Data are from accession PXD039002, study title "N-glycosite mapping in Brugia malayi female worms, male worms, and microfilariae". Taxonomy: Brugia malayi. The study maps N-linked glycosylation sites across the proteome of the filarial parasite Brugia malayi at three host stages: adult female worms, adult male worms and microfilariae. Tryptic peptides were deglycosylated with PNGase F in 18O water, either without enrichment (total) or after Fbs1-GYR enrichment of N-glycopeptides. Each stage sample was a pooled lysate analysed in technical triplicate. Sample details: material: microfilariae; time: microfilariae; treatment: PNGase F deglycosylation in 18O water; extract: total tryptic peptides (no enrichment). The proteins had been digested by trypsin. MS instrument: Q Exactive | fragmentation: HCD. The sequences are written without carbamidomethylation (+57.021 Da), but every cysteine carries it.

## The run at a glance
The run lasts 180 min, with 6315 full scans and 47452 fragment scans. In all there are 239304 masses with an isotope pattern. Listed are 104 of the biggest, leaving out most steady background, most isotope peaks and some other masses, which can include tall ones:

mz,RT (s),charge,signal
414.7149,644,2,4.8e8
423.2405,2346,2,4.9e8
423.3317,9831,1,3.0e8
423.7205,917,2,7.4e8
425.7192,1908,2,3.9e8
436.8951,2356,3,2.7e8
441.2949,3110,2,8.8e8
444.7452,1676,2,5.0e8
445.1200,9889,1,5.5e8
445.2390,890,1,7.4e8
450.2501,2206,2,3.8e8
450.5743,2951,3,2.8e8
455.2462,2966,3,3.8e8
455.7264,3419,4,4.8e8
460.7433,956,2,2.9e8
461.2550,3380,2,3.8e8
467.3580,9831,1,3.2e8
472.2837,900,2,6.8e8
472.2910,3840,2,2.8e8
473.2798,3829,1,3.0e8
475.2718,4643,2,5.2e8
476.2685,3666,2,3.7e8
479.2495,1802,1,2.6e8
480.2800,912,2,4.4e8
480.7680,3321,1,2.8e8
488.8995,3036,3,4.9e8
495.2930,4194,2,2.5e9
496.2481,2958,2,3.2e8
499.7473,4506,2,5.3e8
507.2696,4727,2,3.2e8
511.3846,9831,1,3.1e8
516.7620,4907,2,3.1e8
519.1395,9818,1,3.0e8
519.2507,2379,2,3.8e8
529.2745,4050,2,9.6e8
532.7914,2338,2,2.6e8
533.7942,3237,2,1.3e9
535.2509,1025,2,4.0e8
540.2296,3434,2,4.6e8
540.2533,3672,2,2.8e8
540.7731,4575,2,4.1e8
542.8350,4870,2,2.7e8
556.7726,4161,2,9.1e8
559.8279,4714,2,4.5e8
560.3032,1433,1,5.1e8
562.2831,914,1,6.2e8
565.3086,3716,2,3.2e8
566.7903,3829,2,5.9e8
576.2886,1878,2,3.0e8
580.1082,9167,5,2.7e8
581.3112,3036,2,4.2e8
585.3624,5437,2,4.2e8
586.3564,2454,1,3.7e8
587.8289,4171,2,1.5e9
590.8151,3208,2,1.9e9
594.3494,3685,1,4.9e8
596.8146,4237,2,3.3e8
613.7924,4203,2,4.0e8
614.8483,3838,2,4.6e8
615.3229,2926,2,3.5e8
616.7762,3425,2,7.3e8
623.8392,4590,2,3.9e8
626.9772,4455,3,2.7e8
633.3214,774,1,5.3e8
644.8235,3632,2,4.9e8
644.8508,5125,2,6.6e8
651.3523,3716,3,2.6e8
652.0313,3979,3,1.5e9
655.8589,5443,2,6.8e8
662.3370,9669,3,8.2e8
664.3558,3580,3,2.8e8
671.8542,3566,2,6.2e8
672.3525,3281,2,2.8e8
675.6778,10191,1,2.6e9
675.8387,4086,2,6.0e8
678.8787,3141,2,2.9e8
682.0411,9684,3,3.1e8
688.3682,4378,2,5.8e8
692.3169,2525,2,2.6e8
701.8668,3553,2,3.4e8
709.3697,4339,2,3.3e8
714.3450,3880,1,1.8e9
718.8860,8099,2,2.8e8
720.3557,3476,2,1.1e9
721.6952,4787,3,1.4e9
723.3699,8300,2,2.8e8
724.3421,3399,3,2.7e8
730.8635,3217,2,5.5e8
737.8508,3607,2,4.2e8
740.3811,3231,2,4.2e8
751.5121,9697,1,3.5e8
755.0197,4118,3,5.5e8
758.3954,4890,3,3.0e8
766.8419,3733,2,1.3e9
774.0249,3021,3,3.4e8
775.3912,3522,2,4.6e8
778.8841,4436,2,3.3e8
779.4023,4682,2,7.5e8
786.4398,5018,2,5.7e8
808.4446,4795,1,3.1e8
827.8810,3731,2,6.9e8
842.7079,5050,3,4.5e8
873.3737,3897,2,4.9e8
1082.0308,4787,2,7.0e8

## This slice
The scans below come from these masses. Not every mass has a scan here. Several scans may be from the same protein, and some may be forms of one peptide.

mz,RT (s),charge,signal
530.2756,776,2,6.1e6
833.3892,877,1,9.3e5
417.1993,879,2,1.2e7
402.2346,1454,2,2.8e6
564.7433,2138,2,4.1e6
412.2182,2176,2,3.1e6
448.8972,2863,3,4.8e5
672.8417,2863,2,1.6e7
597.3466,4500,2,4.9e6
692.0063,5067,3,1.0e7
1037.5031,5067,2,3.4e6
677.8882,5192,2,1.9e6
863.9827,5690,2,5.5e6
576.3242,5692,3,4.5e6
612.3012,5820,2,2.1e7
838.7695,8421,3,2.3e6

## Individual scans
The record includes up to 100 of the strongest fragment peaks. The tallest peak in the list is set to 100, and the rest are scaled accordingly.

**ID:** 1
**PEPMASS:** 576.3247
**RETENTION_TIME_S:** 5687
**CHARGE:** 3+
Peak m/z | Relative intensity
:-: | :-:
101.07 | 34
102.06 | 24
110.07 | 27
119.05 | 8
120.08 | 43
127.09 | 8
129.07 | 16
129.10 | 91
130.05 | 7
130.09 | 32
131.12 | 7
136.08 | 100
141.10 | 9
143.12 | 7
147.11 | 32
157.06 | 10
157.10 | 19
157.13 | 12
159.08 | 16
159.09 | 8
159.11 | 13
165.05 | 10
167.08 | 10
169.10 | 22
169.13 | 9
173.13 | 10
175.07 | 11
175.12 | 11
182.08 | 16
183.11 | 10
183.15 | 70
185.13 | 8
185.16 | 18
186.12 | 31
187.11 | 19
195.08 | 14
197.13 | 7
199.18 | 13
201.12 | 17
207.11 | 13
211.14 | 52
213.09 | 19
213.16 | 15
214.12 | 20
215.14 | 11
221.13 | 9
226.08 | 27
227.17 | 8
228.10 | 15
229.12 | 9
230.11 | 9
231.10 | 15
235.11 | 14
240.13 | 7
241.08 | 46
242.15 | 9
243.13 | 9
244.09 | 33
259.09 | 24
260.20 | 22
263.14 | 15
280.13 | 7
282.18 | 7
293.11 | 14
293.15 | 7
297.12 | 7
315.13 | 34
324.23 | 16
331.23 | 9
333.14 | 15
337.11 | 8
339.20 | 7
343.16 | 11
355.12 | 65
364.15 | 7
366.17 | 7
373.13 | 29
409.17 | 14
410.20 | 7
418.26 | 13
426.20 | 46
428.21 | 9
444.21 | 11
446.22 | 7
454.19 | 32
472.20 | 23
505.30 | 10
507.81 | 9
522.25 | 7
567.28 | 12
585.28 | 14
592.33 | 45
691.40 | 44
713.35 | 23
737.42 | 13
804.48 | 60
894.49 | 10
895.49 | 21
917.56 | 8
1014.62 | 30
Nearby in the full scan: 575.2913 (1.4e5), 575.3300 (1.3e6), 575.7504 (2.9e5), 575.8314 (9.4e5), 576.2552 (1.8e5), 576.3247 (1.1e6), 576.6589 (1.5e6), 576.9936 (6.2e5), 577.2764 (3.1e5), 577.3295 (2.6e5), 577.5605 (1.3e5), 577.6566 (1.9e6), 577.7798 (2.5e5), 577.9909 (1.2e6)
Best hit: EENVLQPLLVSSSAIK - very strong, 99%
Protein: T-complex protein 1 subunit delta (Bma-cct-4, A0A1I9G4C8)
Labelled peaks: 147.11 y1 +K, 260.20 y2 +I, 331.23 y3 +A, 418.26 y4 +S, 505.30 y5 +S, 592.33 y6 +S, 691.40 y7 +V, 804.48 y8 +L, 917.56 y9 +L, 1014.62 y10 +P, 507.81 y10^2, 259.09 b2 +EE, 373.13 b3 +N, 472.20 b4 +V, 585.28 b5 +L, 713.35 b6 +Q, 129.10 y1-H2O, 130.09 y1-NH3, 201.12 y4-NH3^2, 241.08 b2-H2O, 355.12 b3-H2O, 454.19 b4-H2O, 567.28 b5-H2O, 102.06 a1, 231.10 a2, 444.21 a4, 324.23 internal PLL, 333.14 internal SSSA, 339.20 internal LQP, 343.16 internal ENV, 101.07 immonium Q

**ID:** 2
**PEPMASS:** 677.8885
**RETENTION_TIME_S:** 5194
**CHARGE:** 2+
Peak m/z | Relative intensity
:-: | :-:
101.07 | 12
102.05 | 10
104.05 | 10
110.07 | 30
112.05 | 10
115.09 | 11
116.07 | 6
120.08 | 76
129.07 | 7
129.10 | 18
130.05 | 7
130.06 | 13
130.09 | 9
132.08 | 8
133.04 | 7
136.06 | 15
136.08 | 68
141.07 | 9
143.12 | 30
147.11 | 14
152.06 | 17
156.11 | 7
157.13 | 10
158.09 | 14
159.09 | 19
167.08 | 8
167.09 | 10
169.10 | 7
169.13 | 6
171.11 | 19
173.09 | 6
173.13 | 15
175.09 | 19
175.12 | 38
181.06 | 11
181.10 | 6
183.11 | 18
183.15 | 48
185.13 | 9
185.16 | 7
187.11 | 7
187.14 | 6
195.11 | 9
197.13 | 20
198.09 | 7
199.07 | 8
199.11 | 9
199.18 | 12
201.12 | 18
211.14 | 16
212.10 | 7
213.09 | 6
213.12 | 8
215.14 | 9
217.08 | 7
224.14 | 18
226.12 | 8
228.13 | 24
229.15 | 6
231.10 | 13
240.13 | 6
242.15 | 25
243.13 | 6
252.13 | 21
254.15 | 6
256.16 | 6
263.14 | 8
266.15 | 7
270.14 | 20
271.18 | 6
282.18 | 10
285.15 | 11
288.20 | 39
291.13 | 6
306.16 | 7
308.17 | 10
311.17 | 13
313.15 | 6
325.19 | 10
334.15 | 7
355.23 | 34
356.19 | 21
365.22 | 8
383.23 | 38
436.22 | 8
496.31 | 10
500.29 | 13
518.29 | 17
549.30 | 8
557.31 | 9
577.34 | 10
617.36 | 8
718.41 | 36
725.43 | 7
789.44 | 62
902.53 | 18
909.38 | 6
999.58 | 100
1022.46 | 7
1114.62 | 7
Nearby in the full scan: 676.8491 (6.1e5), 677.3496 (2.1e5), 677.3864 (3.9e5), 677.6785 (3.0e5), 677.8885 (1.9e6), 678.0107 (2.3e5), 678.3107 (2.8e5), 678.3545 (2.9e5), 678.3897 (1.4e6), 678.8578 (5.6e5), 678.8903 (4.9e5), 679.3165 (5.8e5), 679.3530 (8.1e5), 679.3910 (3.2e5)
Best hit: AGLNPIATVTELR - very strong, 99%
Protein: T-complex protein 1 subunit delta (Bma-cct-4, A0A1I9G4C8)
Labelled peaks: 175.12 y1 +R, 288.20 y2 +L, 518.29 y4 +TE, 617.36 y5 +V, 718.41 y6 +T, 789.44 y7 +A, 902.53 y8 +I, 999.58 y9 +P, 500.29 y9^2, 557.31 y10^2 +N, 129.07 b2 +AG, 242.15 b3 +L, 356.19 b4 +N, 158.09 y1-NH3, 271.18 y2-NH3, 224.14 b3-H2O, 436.22 b5-NH3, 549.30 b6-NH3, 101.07 a2, 282.18 internal PIA, 285.15 internal GLN, 325.19 internal LNP, 383.23 internal PIAT, 102.05 immonium E

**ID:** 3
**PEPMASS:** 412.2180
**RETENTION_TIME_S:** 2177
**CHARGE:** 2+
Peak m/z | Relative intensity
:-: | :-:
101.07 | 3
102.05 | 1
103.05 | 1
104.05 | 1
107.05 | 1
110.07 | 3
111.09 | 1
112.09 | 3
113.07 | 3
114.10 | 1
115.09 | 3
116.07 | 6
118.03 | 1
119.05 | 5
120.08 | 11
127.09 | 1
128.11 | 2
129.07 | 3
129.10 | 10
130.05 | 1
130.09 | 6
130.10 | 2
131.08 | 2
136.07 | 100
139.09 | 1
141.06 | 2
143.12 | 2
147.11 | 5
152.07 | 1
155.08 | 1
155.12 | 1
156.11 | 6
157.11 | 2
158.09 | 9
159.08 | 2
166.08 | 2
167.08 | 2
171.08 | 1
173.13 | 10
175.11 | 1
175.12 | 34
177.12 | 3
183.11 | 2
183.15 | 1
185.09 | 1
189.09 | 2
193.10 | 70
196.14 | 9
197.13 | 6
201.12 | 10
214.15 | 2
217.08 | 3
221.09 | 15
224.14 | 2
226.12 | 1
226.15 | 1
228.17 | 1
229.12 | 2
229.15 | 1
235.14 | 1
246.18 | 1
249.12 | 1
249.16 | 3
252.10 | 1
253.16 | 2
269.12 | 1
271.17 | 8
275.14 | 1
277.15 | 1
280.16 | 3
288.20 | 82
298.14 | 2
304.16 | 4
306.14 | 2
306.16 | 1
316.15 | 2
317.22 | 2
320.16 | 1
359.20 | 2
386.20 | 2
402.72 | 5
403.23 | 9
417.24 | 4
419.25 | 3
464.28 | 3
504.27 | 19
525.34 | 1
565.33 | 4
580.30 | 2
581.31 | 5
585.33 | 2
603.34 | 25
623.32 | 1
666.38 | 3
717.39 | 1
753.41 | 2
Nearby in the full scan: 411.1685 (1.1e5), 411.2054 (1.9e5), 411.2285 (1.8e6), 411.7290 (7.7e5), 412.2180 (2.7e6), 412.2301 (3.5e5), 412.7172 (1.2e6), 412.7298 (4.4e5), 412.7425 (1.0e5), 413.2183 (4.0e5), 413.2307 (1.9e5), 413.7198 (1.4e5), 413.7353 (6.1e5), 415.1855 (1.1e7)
Best hit: GYVTDIR - very strong, 98%
Protein: T-complex protein 1 subunit delta (Bma-cct-4, A0A1I9G4C8)
Labelled peaks: 175.12 y1 +R, 288.20 y2 +I, 403.23 y3 +D, 504.27 y4 +T, 603.34 y5 +V, 221.09 b2 +GY, 320.16 b3 +V, 157.11 y1-H2O, 158.09 y1-NH3, 271.17 y2-NH3, 386.20 y3-NH3, 585.33 y5-H2O, 193.10 a2, 173.13 internal VT-CO, 183.11 internal VT-H2O, 189.09 internal TD-CO, 201.12 internal VT, 217.08 internal TD, 229.12 internal DI, 298.14 internal VTD-H2O, 316.15 internal VTD, 112.09 immonium R-NH3, 136.07 immonium Y

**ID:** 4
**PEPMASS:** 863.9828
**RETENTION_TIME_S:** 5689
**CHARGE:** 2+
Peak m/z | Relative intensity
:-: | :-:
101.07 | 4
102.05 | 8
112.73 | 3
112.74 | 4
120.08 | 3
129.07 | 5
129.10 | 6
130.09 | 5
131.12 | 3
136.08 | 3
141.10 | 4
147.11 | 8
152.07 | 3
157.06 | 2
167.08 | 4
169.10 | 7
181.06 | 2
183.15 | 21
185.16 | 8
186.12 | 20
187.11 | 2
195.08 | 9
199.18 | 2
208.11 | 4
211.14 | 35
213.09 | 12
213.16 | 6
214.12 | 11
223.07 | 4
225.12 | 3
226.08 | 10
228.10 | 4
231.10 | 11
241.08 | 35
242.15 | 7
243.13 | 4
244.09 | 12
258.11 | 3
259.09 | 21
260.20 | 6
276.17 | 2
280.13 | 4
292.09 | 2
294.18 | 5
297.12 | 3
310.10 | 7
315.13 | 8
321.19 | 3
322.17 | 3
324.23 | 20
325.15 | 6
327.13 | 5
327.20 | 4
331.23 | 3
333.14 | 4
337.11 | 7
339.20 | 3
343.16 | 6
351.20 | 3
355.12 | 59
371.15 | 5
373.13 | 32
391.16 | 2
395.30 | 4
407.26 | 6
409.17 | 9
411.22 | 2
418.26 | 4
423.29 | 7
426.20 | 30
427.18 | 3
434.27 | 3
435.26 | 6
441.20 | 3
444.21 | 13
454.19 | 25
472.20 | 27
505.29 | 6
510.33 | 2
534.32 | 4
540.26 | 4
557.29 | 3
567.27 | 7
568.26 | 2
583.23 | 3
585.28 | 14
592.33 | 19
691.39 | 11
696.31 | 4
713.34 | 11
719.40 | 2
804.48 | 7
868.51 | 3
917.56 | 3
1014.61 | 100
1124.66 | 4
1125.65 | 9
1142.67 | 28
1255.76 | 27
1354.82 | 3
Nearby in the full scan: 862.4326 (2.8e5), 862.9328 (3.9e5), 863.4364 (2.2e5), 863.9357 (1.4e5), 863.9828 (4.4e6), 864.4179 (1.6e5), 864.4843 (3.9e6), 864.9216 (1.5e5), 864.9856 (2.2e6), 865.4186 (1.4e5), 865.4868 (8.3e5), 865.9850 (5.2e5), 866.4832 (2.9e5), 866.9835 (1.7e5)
The same neutral mass as scan 1, at another charge and at about the same time. Shared peaks include that scan's y3, y4, y5, y6, y7, y8, y9 and y10.
Best hit: EENVLQPLLVSSSAIK - very strong, 99%
Protein: T-complex protein 1 subunit delta (Bma-cct-4, A0A1I9G4C8)
Labelled peaks: 147.11 y1 +K, 260.20 y2 +I, 331.23 y3 +A, 418.26 y4 +S, 505.29 y5 +S, 592.33 y6 +S, 691.39 y7 +V, 804.48 y8 +L, 917.56 y9 +L, 1014.61 y10 +P, 1142.67 y11 +Q, 1255.76 y12 +L, 1354.82 y13 +V, 259.09 b2 +EE, 373.13 b3 +N, 472.20 b4 +V, 585.28 b5 +L, 713.34 b6 +Q, 129.10 y1-H2O, 130.09 y1-NH3, 1124.66 y11-H2O, 1125.65 y11-NH3, 241.08 b2-H2O, 355.12 b3-H2O, 454.19 b4-H2O, 567.27 b5-H2O, 568.26 b5-NH3, 696.31 b6-NH3, 102.05 a1, 231.10 a2, 444.21 a4, 557.29 a5, 169.10 internal VS-H2O, 183.15 internal PL-CO, 185.16 internal VL-CO, 186.12 internal NV-CO, 187.11 internal VS, 211.14 internal PL, 213.16 internal VL, 214.12 internal NV, 226.08 internal EN-H2O, 242.15 internal LQ, 244.09 internal EN, 324.23 internal PLL, 325.15 internal ENV-H2O, 327.20 internal NVL, 333.14 internal SSSA, 339.20 internal LQP, 343.16 internal ENV, 423.29 internal PLLV, 510.33 internal PLLVS, 101.07 immonium Q

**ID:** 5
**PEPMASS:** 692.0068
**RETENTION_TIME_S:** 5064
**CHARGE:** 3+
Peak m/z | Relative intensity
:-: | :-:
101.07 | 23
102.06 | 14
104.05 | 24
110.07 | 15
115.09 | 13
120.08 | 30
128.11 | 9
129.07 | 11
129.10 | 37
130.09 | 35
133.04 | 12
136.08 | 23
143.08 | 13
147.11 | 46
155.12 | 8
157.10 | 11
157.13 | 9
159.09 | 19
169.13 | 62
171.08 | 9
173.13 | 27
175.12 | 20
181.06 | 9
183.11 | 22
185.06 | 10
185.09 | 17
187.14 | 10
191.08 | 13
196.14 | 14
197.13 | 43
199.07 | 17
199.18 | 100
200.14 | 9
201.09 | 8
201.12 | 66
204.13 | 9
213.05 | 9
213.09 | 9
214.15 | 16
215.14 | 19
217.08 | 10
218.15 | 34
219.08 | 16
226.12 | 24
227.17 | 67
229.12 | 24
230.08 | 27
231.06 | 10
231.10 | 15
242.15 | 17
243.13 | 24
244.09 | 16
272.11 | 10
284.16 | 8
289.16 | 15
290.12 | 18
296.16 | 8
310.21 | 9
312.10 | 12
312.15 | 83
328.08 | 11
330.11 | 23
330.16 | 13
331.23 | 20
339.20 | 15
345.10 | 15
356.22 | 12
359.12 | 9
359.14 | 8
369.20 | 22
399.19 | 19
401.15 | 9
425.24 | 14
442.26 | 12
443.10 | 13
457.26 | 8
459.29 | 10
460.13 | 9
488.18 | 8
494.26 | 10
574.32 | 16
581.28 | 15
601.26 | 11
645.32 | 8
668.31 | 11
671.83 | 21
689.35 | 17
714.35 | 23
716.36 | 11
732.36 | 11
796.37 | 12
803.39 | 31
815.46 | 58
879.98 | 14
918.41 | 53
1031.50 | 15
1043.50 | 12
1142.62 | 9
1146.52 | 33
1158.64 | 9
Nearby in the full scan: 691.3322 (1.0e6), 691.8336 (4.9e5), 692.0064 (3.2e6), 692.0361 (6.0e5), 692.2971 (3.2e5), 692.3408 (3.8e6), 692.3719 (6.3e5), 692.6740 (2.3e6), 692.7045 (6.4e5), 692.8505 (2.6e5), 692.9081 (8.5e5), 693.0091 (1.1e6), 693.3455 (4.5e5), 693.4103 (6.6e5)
Best hit: ILESMASPVDLDNDDQLAK - very strong, 99%
Protein: T-complex protein 1 subunit delta (Bma-cct-4, A0A1I9G4C8)
Labelled peaks: 147.11 y1 +K, 218.15 y2 +A, 331.23 y3 +L, 459.29 y4 +Q, 574.32 y5 +D, 689.35 y6 +D, 803.39 y7 +N, 918.41 y8 +D, 1031.50 y9 +L, 1146.52 y10 +D, 671.83 y12^2 +PV, 227.17 b2 +IL, 356.22 b3 +E, 645.32 b6 +SMA, 732.36 b7 +S, 1043.50 b10 +PVD, 129.10 y1-H2O, 130.09 y1-NH3, 200.14 y2-H2O, 201.12 y2-NH3, 442.26 y4-NH3, 425.24 b4-H2O, 714.35 b7-H2O, 199.18 a2, 272.11 internal SMA-H2O, 284.16 internal SPV, 290.12 internal SMA, 312.15 internal PVD, 330.16 internal LES, 345.10 internal DND, 359.12 internal DDQ, 399.19 internal SPVD, 460.13 internal DNDD, 101.07 immonium Q, 102.06 immonium E, 104.05 immonium M

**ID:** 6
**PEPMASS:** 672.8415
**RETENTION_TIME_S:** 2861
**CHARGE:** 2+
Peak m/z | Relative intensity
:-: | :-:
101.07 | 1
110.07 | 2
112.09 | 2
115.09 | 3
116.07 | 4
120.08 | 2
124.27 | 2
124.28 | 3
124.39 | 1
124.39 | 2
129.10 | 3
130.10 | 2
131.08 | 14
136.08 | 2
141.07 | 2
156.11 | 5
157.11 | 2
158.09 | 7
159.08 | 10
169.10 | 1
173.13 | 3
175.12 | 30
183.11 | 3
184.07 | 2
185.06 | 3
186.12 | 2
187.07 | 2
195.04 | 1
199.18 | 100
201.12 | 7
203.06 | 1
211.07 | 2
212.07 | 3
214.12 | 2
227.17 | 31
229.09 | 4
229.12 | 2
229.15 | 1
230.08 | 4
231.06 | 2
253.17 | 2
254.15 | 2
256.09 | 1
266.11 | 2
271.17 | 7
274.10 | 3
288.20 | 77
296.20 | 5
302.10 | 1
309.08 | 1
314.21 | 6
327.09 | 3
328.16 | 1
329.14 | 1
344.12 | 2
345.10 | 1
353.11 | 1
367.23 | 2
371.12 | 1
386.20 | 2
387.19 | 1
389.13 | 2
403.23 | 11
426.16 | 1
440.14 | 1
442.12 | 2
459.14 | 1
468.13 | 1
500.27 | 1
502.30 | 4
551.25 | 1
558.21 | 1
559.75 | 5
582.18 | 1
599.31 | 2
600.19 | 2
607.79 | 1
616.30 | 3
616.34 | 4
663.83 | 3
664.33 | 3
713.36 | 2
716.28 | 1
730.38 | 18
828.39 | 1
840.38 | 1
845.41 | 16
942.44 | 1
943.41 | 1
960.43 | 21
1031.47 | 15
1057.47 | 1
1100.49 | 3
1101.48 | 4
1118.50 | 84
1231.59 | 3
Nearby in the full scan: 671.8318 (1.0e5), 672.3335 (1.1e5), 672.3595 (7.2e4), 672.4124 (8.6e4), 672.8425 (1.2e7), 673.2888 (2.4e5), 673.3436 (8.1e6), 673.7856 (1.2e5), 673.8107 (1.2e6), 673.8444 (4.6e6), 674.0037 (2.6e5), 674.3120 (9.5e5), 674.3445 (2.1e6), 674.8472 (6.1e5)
Best hit: IISADDNNVDLR - very strong, 99%
Protein: T-complex protein 1 subunit delta (Bma-cct-4, A0A1I9G4C8)
Labelled peaks: 175.12 y1 +R, 288.20 y2 +L, 403.23 y3 +D, 502.30 y4 +V, 616.34 y5 +N, 730.38 y6 +N, 845.41 y7 +D, 960.43 y8 +D, 1031.47 y9 +A, 1118.50 y10 +S, 559.75 y10^2, 1231.59 y11 +I, 616.30 y11^2, 227.17 b2 +II, 314.21 b3 +S, 500.27 b5 +AD, 942.44 b9, 1057.47 b10 +D, 157.11 y1-H2O, 158.09 y1-NH3, 271.17 y2-NH3, 386.20 y3-NH3, 599.31 y5-NH3, 713.36 y6-NH3, 828.39 y7-NH3, 943.41 y8-NH3, 1100.49 y10-H2O, 1101.48 y10-NH3, 551.25 y10-NH3^2, 296.20 b3-H2O, 367.23 b4-H2O, 199.18 a2, 663.83 prec-H2O^2, 131.08 internal SA-CO, 141.07 internal SA-H2O, 159.08 internal SA, 173.13 internal IS-CO, 183.11 internal IS-H2O, 186.12 internal NV-CO, 187.07 internal AD, 201.12 internal IS, 203.06 internal DD-CO, 214.12 internal NV, 229.09 internal NN, 229.12 internal DL, 230.08 internal DN, 231.06 internal DD, 256.09 internal SAD-H2O, 274.10 internal SAD, 302.10 internal ADD, 328.16 internal NNV, 329.14 internal NVD, 344.12 internal DNN, 345.10 internal DDN, 387.19 internal ISAD, 389.13 internal SADD, 459.14 internal DDNN, 112.09 immonium R-NH3, 664.33 prec-H2O^2+i

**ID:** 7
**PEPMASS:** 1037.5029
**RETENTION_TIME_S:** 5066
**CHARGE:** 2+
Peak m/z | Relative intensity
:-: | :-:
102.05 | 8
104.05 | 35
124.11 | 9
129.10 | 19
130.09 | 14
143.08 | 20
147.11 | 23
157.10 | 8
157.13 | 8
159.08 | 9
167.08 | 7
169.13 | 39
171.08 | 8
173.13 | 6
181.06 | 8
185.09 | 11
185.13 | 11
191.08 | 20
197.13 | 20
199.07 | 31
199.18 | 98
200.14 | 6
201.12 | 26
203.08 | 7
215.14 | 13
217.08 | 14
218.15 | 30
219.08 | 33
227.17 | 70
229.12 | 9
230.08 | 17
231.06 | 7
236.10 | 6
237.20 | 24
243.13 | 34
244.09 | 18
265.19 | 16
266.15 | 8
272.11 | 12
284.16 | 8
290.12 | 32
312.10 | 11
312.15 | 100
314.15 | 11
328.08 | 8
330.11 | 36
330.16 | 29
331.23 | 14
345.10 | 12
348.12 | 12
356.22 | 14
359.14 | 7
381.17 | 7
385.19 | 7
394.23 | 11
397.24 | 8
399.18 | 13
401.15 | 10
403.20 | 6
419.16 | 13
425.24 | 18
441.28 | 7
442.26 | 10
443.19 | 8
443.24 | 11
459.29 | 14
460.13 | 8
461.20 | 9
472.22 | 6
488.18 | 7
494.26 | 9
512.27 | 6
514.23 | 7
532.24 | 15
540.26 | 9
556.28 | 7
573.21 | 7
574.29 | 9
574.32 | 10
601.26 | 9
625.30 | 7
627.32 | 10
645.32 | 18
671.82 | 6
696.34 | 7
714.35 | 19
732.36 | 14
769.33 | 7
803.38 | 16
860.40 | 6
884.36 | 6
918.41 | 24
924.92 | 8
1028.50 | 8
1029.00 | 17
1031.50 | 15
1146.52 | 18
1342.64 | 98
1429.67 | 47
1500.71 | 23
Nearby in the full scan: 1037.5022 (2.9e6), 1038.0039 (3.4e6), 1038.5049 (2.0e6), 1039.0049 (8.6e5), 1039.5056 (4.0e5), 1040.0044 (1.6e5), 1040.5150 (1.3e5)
Same neutral mass as scan 5, at another charge and at about the same time. Recurring here: scan 5's y3, y4, y5, y7, y8, y9, y10 and y12^2.
Best hit: ILESMASPVDLDNDDQLAK - very strong, 99%
Protein: T-complex protein 1 subunit delta (Bma-cct-4, A0A1I9G4C8)
Labelled peaks: 147.11 y1 +K, 218.15 y2 +A, 331.23 y3 +L, 459.29 y4 +Q, 574.32 y5 +D, 803.38 y7 +ND, 918.41 y8 +D, 1031.50 y9 +L, 1146.52 y10 +D, 1342.64 y12 +PV, 671.82 y12^2, 1429.67 y13 +S, 227.17 b2 +IL, 356.22 b3 +E, 443.24 b4 +S, 574.29 b5 +M, 645.32 b6 +A, 732.36 b7 +S, 129.10 y1-H2O, 130.09 y1-NH3, 200.14 y2-H2O, 201.12 y2-NH3, 441.28 y4-H2O, 442.26 y4-NH3, 425.24 b4-H2O, 556.28 b5-H2O, 627.32 b6-H2O, 714.35 b7-H2O, 199.18 a2, 1028.50 prec-H2O^2, 157.10 internal SP-CO, 157.13 internal LA-CO, 159.08 internal AS, 167.08 internal SP-H2O, 169.13 internal PV-CO, 185.09 internal SP, 185.13 internal LA, 191.08 internal SM-CO, 197.13 internal PV, 199.07 internal ES-H2O, 203.08 internal MA, 215.14 internal LE-CO, 217.08 internal ES, 219.08 internal SM, 229.12 internal DL, 230.08 internal DN, 231.06 internal DD, 243.13 internal LE, 244.09 internal DQ, 266.15 internal SPV-H2O, 272.11 internal SMA-H2O, 284.16 internal SPV, 290.12 internal SMA, 312.15 internal PVD, 330.11 internal ESM-H2O, 330.16 internal LES, 345.10 internal DND, 348.12 internal ESM, 399.18 internal SPVD, 419.16 internal ESMA, 460.13 internal DNDD, 461.20 internal LESM, 540.26 internal PVDLD, 102.05 immonium E, 104.05 immonium M, 1029.00 prec-H2O^2+i

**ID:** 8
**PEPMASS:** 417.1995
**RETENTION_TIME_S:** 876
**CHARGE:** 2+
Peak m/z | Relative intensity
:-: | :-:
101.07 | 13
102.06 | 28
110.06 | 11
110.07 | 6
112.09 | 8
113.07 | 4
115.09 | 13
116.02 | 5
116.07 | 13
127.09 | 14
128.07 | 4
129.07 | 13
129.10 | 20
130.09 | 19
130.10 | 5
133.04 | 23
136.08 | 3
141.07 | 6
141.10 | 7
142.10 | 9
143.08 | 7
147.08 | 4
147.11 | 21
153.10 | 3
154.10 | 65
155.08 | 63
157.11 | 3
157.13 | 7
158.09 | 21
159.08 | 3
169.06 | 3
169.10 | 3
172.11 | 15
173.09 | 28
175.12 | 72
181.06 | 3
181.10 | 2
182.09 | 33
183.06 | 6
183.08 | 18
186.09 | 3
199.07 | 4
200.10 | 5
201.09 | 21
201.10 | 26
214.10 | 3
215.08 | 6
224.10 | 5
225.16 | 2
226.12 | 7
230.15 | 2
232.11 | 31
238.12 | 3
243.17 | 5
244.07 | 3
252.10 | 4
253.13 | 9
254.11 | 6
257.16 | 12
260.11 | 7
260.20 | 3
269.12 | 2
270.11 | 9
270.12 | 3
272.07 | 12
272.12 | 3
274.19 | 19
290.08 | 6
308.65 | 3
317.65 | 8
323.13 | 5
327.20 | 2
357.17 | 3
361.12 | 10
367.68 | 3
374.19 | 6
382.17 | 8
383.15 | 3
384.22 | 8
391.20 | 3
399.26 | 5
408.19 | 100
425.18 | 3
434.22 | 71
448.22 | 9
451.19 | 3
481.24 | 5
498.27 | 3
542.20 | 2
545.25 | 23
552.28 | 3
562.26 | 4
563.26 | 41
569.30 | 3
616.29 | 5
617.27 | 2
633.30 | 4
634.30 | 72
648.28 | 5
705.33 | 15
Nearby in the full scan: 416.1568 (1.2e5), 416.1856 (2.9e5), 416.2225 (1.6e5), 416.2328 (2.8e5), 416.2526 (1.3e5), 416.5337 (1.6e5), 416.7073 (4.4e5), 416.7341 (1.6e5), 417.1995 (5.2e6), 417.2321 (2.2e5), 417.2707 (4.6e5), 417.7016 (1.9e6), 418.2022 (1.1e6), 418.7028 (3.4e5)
Best hit: QAAECVR - very strong, 99%
Protein: T-complex protein 1 subunit delta (Bma-cct-4, A0A1I9G4C8)
Labelled peaks: 175.12 y1 +R, 274.19 y2 +V, 434.22 y3 +C, 563.26 y4 +E, 634.30 y5 +A, 317.65 y5^2, 705.33 y6 +A, 200.10 b2 +QA, 157.11 y1-H2O, 158.09 y1-NH3, 257.16 y2-NH3, 545.25 y4-H2O, 616.29 y5-H2O, 617.27 y5-NH3, 308.65 y5-H2O^2, 182.09 b2-H2O, 183.08 b2-NH3, 253.13 b3-H2O, 254.11 b3-NH3, 382.17 b4-H2O, 383.15 b4-NH3, 542.20 b5-H2O, 101.07 a1, 172.11 a2, 408.19 prec-H2O^2, 115.09 internal AA-CO, 143.08 internal AA, 173.09 internal AE-CO, 201.09 internal AE, 232.11 internal CV-CO, 260.11 internal CV, 272.07 internal EC-H2O, 272.12 internal AAE, 290.08 internal EC, 361.12 internal AEC, 102.06 immonium E, 112.09 immonium R-NH3, 133.04 immonium C(cam)

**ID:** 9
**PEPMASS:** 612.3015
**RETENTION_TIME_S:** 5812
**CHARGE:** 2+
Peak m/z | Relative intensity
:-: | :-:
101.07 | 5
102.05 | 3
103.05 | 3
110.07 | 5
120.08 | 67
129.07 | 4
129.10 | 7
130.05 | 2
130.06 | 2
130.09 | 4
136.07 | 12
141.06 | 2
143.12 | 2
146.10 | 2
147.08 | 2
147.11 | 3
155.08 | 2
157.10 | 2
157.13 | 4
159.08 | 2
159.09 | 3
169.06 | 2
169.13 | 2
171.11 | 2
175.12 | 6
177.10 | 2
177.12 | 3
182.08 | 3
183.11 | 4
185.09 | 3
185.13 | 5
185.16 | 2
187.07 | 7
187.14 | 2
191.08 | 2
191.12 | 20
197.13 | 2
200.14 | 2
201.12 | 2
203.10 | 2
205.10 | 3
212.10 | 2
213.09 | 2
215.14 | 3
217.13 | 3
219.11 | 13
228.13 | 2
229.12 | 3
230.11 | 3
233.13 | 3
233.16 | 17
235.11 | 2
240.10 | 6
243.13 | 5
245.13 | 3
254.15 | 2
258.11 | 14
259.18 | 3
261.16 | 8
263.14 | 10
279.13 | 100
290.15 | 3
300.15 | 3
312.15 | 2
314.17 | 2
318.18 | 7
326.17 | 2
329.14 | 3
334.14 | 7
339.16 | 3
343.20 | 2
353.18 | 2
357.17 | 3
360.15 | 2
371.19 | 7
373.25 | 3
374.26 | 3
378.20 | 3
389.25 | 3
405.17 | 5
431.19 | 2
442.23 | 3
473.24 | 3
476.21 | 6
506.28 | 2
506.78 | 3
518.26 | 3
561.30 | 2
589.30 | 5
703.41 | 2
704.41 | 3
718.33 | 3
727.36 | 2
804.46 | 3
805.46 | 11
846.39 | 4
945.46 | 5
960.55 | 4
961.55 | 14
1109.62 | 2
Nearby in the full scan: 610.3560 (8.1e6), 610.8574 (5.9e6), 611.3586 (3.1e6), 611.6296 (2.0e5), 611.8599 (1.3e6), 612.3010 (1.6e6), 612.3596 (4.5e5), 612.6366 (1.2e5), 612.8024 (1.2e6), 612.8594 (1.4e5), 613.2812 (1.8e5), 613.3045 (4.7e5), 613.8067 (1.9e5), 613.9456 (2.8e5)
Best hit: AFADALEQVPY - very strong, 99%
Protein: T-complex protein 1 subunit delta (Bma-cct-4, A0A1I9G4C8)
Labelled peaks: 182.08 y1 +Y, 279.13 y2 +P, 378.20 y3 +V, 219.11 b2 +AF, 290.15 b3 +A, 405.17 b4 +D, 476.21 b5 +A, 589.30 b6 +L, 718.33 b7 +E, 846.39 b8 +Q, 945.46 b9 +V, 191.12 a2, 561.30 a6, 157.13 internal AL-CO, 159.08 internal AD-CO, 169.13 internal VP-CO, 185.13 internal AL, 187.07 internal AD, 197.13 internal VP, 200.14 internal QV-CO, 215.14 internal LE-CO, 228.13 internal QV, 230.11 internal EQ-CO, 240.10 internal EQ-H2O, 243.13 internal LE, 258.11 internal EQ, 300.15 internal DAL, 314.17 internal ALE, 334.14 internal FAD, 339.16 internal EQV-H2O, 353.18 internal LEQ-H2O, 357.17 internal EQV, 371.19 internal LEQ, 442.23 internal ALEQ, 101.07 immonium Q, 102.05 immonium E, 120.08 immonium F, 136.07 immonium Y

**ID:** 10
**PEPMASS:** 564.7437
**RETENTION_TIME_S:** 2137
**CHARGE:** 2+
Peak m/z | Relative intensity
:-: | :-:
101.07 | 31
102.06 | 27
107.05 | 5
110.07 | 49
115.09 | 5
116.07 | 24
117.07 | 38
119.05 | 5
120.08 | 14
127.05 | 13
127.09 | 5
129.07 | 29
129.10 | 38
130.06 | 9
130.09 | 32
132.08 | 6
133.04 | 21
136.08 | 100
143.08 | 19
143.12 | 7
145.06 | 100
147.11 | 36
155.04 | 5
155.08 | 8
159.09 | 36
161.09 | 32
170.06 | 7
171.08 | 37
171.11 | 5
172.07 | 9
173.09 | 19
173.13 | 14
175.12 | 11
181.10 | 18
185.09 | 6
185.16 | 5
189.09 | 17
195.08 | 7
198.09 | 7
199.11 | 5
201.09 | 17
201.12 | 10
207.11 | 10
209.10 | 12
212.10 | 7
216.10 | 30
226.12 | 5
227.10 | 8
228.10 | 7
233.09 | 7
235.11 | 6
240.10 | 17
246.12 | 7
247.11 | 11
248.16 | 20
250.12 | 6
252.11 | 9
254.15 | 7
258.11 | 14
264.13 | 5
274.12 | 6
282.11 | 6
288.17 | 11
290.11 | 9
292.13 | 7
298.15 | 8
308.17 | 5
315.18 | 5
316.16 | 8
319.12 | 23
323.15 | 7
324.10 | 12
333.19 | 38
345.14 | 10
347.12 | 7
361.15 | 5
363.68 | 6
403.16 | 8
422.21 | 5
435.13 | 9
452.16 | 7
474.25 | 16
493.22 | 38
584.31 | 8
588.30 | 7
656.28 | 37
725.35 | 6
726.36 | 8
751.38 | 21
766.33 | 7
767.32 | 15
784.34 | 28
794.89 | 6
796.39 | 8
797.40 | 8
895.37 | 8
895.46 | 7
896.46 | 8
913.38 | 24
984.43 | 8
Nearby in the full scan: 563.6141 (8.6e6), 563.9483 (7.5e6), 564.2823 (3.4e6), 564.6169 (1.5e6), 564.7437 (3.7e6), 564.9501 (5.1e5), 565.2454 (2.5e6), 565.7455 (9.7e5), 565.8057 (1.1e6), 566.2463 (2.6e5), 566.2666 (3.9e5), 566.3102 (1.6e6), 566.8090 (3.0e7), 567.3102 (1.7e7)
Best hit: SGAEQYCWK - very strong, 99%
Protein: T-complex protein 1 subunit delta (Bma-cct-4, A0A1I9G4C8)
Labelled peaks: 147.11 y1 +K, 333.19 y2 +W, 493.22 y3 +C, 656.28 y4 +Y, 784.34 y5 +Q, 913.38 y6 +E, 984.43 y7 +A, 145.06 b2 +SG, 216.10 b3 +A, 345.14 b4 +E, 129.10 y1-H2O, 130.09 y1-NH3, 315.18 y2-H2O, 316.16 y2-NH3, 767.32 y5-NH3, 895.37 y6-H2O, 127.05 b2-H2O, 198.09 b3-H2O, 117.07 a2, 240.10 internal GAE-H2O, 258.11 internal GAE, 452.16 internal QYC, 101.07 immonium Q, 102.06 immonium E, 133.04 immonium C(cam), 136.08 immonium Y, 159.09 immonium W
Another precursor seems to contribute: TSGNYATVVAHNPETK, charge 3, m/z 563.62; its peaks: 189.09 b2, 248.16 y2, 474.25 y4, 588.30 y5, 725.35 y6, 796.39 y7, 895.46 y8

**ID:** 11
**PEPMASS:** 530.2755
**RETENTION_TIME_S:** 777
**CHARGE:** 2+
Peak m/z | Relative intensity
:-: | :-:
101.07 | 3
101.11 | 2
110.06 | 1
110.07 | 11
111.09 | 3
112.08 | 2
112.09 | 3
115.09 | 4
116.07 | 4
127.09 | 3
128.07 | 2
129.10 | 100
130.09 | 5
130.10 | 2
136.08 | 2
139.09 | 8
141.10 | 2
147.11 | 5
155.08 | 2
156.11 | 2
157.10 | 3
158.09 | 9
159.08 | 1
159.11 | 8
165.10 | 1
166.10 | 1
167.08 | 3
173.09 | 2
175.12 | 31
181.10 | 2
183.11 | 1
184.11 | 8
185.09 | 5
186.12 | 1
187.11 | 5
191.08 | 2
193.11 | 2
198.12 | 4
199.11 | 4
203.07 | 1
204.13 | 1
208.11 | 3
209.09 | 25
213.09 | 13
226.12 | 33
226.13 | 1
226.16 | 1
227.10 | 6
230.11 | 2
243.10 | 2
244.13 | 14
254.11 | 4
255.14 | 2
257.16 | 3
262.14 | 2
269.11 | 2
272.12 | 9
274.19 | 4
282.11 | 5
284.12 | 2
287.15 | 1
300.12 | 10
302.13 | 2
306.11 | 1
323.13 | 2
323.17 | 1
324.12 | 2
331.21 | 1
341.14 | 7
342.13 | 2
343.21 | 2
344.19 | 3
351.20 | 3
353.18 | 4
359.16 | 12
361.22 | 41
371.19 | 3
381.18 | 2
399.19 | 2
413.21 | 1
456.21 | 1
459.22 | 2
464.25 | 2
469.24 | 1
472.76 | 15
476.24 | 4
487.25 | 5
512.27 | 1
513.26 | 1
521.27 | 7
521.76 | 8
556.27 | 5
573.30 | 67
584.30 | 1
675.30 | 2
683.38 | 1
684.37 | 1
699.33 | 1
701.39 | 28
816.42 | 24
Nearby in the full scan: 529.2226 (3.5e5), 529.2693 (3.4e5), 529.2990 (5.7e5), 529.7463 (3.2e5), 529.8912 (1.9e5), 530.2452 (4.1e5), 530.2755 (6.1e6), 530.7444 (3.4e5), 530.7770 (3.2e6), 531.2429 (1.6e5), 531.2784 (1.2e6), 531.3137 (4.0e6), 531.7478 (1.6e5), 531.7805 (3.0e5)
Best hit: DKDKPDSVR - very strong, 99%
Protein: T-complex protein 1 subunit delta (Bma-cct-4, A0A1I9G4C8)
Labelled peaks: 175.12 y1 +R, 274.19 y2 +V, 361.22 y3 +S, 476.24 y4 +D, 573.30 y5 +P, 287.15 y5^2, 701.39 y6 +K, 351.20 y6^2, 816.42 y7 +D, 472.76 y8^2 +K, 244.13 b2 +DK, 359.16 b3 +D, 487.25 b4 +K, 584.30 b5 +P, 699.33 b6 +D, 158.09 y1-NH3, 257.16 y2-NH3, 343.21 y3-H2O, 344.19 y3-NH3, 459.22 y4-NH3, 230.11 y4-NH3^2, 556.27 y5-NH3, 683.38 y6-H2O, 684.37 y6-NH3, 464.25 y8-NH3^2, 226.12 b2-H2O, 227.10 b2-NH3, 341.14 b3-H2O, 342.13 b3-NH3, 469.24 b4-H2O, 521.27 prec-H2O^2, 521.76 prec-NH3^2, 159.11 internal SV-CO, 185.09 internal PD-CO, 187.11 internal SV, 203.07 internal DS, 213.09 internal PD, 226.16 internal KP, 282.11 internal PDS-H2O, 284.12 internal DSV-H2O, 300.12 internal PDS, 302.13 internal DSV, 399.19 internal PDSV, 456.21 internal DKPD, 101.11 immonium K, 112.09 immonium R-NH3

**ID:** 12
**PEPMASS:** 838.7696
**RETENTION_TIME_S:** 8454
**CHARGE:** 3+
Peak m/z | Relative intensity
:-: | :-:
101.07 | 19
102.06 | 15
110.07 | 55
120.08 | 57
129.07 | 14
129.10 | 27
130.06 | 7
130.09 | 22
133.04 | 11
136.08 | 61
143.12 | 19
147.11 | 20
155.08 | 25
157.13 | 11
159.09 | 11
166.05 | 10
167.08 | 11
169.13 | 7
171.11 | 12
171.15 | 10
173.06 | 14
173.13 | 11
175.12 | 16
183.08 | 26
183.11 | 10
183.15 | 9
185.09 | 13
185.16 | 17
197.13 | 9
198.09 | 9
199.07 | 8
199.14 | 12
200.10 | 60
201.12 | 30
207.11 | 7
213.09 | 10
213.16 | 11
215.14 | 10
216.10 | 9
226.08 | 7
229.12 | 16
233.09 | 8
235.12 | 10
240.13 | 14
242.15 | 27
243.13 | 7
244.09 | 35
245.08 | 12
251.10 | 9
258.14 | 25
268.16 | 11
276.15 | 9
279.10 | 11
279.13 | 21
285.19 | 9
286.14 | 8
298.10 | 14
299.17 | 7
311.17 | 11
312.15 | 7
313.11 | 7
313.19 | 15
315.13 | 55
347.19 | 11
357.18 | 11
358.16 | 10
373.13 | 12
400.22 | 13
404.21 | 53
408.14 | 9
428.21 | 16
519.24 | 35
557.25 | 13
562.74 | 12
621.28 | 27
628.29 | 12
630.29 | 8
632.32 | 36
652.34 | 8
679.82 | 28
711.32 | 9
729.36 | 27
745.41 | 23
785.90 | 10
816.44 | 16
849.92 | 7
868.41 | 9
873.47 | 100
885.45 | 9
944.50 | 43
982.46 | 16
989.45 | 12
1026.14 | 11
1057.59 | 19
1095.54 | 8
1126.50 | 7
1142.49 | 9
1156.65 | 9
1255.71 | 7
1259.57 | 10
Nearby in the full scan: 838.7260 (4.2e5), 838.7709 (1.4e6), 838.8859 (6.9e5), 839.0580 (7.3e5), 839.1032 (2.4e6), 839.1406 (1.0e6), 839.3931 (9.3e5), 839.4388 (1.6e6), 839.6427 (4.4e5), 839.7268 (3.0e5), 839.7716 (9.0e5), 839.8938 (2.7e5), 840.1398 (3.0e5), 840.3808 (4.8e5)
Best hit: AQDIEAGDGTTTVVVIAGALLDGAEK - very strong, 99%
Protein: T-complex protein 1 subunit delta (Bma-cct-4, A0A1I9G4C8)
Labelled peaks: 147.11 y1 +K, 276.15 y2 +E, 347.19 y3 +A, 404.21 y4 +G, 519.24 y5 +D, 632.32 y6 +L, 745.41 y7 +L, 816.44 y8 +A, 873.47 y9 +G, 944.50 y10 +A, 1057.59 y11 +I, 1156.65 y12 +V, 1255.71 y13 +V, 200.10 b2 +AQ, 315.13 b3 +D, 428.21 b4 +I, 557.25 b5 +E, 628.29 b6 +A, 1259.57 b13, 129.10 y1-H2O, 130.09 y1-NH3, 258.14 y2-H2O, 183.08 b2-NH3, 298.10 b3-NH3, 1142.49 b12-H2O, 400.22 a4, 242.15 internal IAG, 244.09 internal AGD, 286.14 internal LDG, 313.19 internal IAGA, 357.18 internal QDI, 358.16 internal DIE, 373.13 internal EAGD, 101.07 immonium Q, 102.06 immonium E

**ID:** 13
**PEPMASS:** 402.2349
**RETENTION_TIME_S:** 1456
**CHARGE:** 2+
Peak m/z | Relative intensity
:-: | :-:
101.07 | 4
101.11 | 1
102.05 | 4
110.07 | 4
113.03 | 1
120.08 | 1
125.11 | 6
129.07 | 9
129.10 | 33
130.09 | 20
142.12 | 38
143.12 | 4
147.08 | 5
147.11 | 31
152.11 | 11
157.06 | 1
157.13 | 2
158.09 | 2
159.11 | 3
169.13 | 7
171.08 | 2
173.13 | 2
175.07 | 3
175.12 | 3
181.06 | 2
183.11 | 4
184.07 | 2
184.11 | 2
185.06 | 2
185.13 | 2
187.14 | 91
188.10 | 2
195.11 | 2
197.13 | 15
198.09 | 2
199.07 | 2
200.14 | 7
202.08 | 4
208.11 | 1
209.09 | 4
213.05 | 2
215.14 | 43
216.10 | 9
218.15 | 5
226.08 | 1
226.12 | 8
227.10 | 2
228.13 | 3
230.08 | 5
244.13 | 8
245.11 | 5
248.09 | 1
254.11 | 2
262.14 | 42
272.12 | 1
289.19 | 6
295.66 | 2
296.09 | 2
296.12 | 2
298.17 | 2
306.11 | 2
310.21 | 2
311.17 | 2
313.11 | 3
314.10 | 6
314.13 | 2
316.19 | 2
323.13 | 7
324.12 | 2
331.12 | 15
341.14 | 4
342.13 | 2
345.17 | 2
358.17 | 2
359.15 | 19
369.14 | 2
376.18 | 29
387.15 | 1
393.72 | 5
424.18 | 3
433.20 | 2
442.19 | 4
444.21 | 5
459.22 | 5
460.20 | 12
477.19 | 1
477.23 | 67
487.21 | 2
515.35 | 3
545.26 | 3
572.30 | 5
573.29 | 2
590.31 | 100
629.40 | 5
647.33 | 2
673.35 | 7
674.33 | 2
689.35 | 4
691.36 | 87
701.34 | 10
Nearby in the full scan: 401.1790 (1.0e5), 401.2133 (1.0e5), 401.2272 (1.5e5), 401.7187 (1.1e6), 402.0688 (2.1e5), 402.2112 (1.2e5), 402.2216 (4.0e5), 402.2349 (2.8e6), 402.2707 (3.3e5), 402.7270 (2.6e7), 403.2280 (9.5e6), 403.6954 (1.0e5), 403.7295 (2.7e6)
Best hit: SSNIIAAK - weak, 60%
Protein: T-complex protein 1 subunit delta (Bma-cct-4, A0A1I9G4C8), if the peptide is right
Labelled peaks: 147.11 y1 +K, 218.15 y2 +A, 289.19 y3 +A, 515.35 y5 +II, 629.40 y6 +N, 175.07 b2 +SS, 129.10 y1-H2O, 130.09 y1-NH3, 200.14 y2-H2O, 157.06 b2-H2O, 147.08 a2, 393.72 prec-NH3^2, 101.11 immonium K

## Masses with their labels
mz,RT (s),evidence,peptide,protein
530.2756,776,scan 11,DKDKPDSVR,Bma-cct-4
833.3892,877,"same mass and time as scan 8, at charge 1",QAAECVR,Bma-cct-4
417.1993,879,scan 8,QAAECVR,Bma-cct-4
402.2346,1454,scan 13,SSNIIAAK (uncertain),"Bma-cct-4, if the peptide is right"
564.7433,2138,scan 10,SGAEQYCWK,Bma-cct-4
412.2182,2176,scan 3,GYVTDIR,Bma-cct-4
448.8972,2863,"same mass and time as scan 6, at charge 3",IISADDNNVDLR,Bma-cct-4
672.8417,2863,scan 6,IISADDNNVDLR,Bma-cct-4
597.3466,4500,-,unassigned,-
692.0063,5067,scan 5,ILESMASPVDLDNDDQLAK,Bma-cct-4
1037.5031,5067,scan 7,ILESMASPVDLDNDDQLAK,Bma-cct-4
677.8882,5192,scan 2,AGLNPIATVTELR,Bma-cct-4
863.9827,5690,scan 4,EENVLQPLLVSSSAIK,Bma-cct-4
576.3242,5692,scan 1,EENVLQPLLVSSSAIK,Bma-cct-4
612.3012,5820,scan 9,AFADALEQVPY,Bma-cct-4
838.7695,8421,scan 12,AQDIEAGDGTTTVVVIAGALLDGAEK,Bma-cct-4

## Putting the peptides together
- Scans 1, 2, 3, 4, 5, 6, 7, 8, 9, 10, 11 and 12: 10 peptides of T-complex protein 1 subunit delta (Bma-cct-4, A0A1I9G4C8). These scans cover residues 22-30, 93-118, 143-161, 190-201, 440-459, 465-477 and 494-523 of its 536 residues. Scan 13 may belong here too.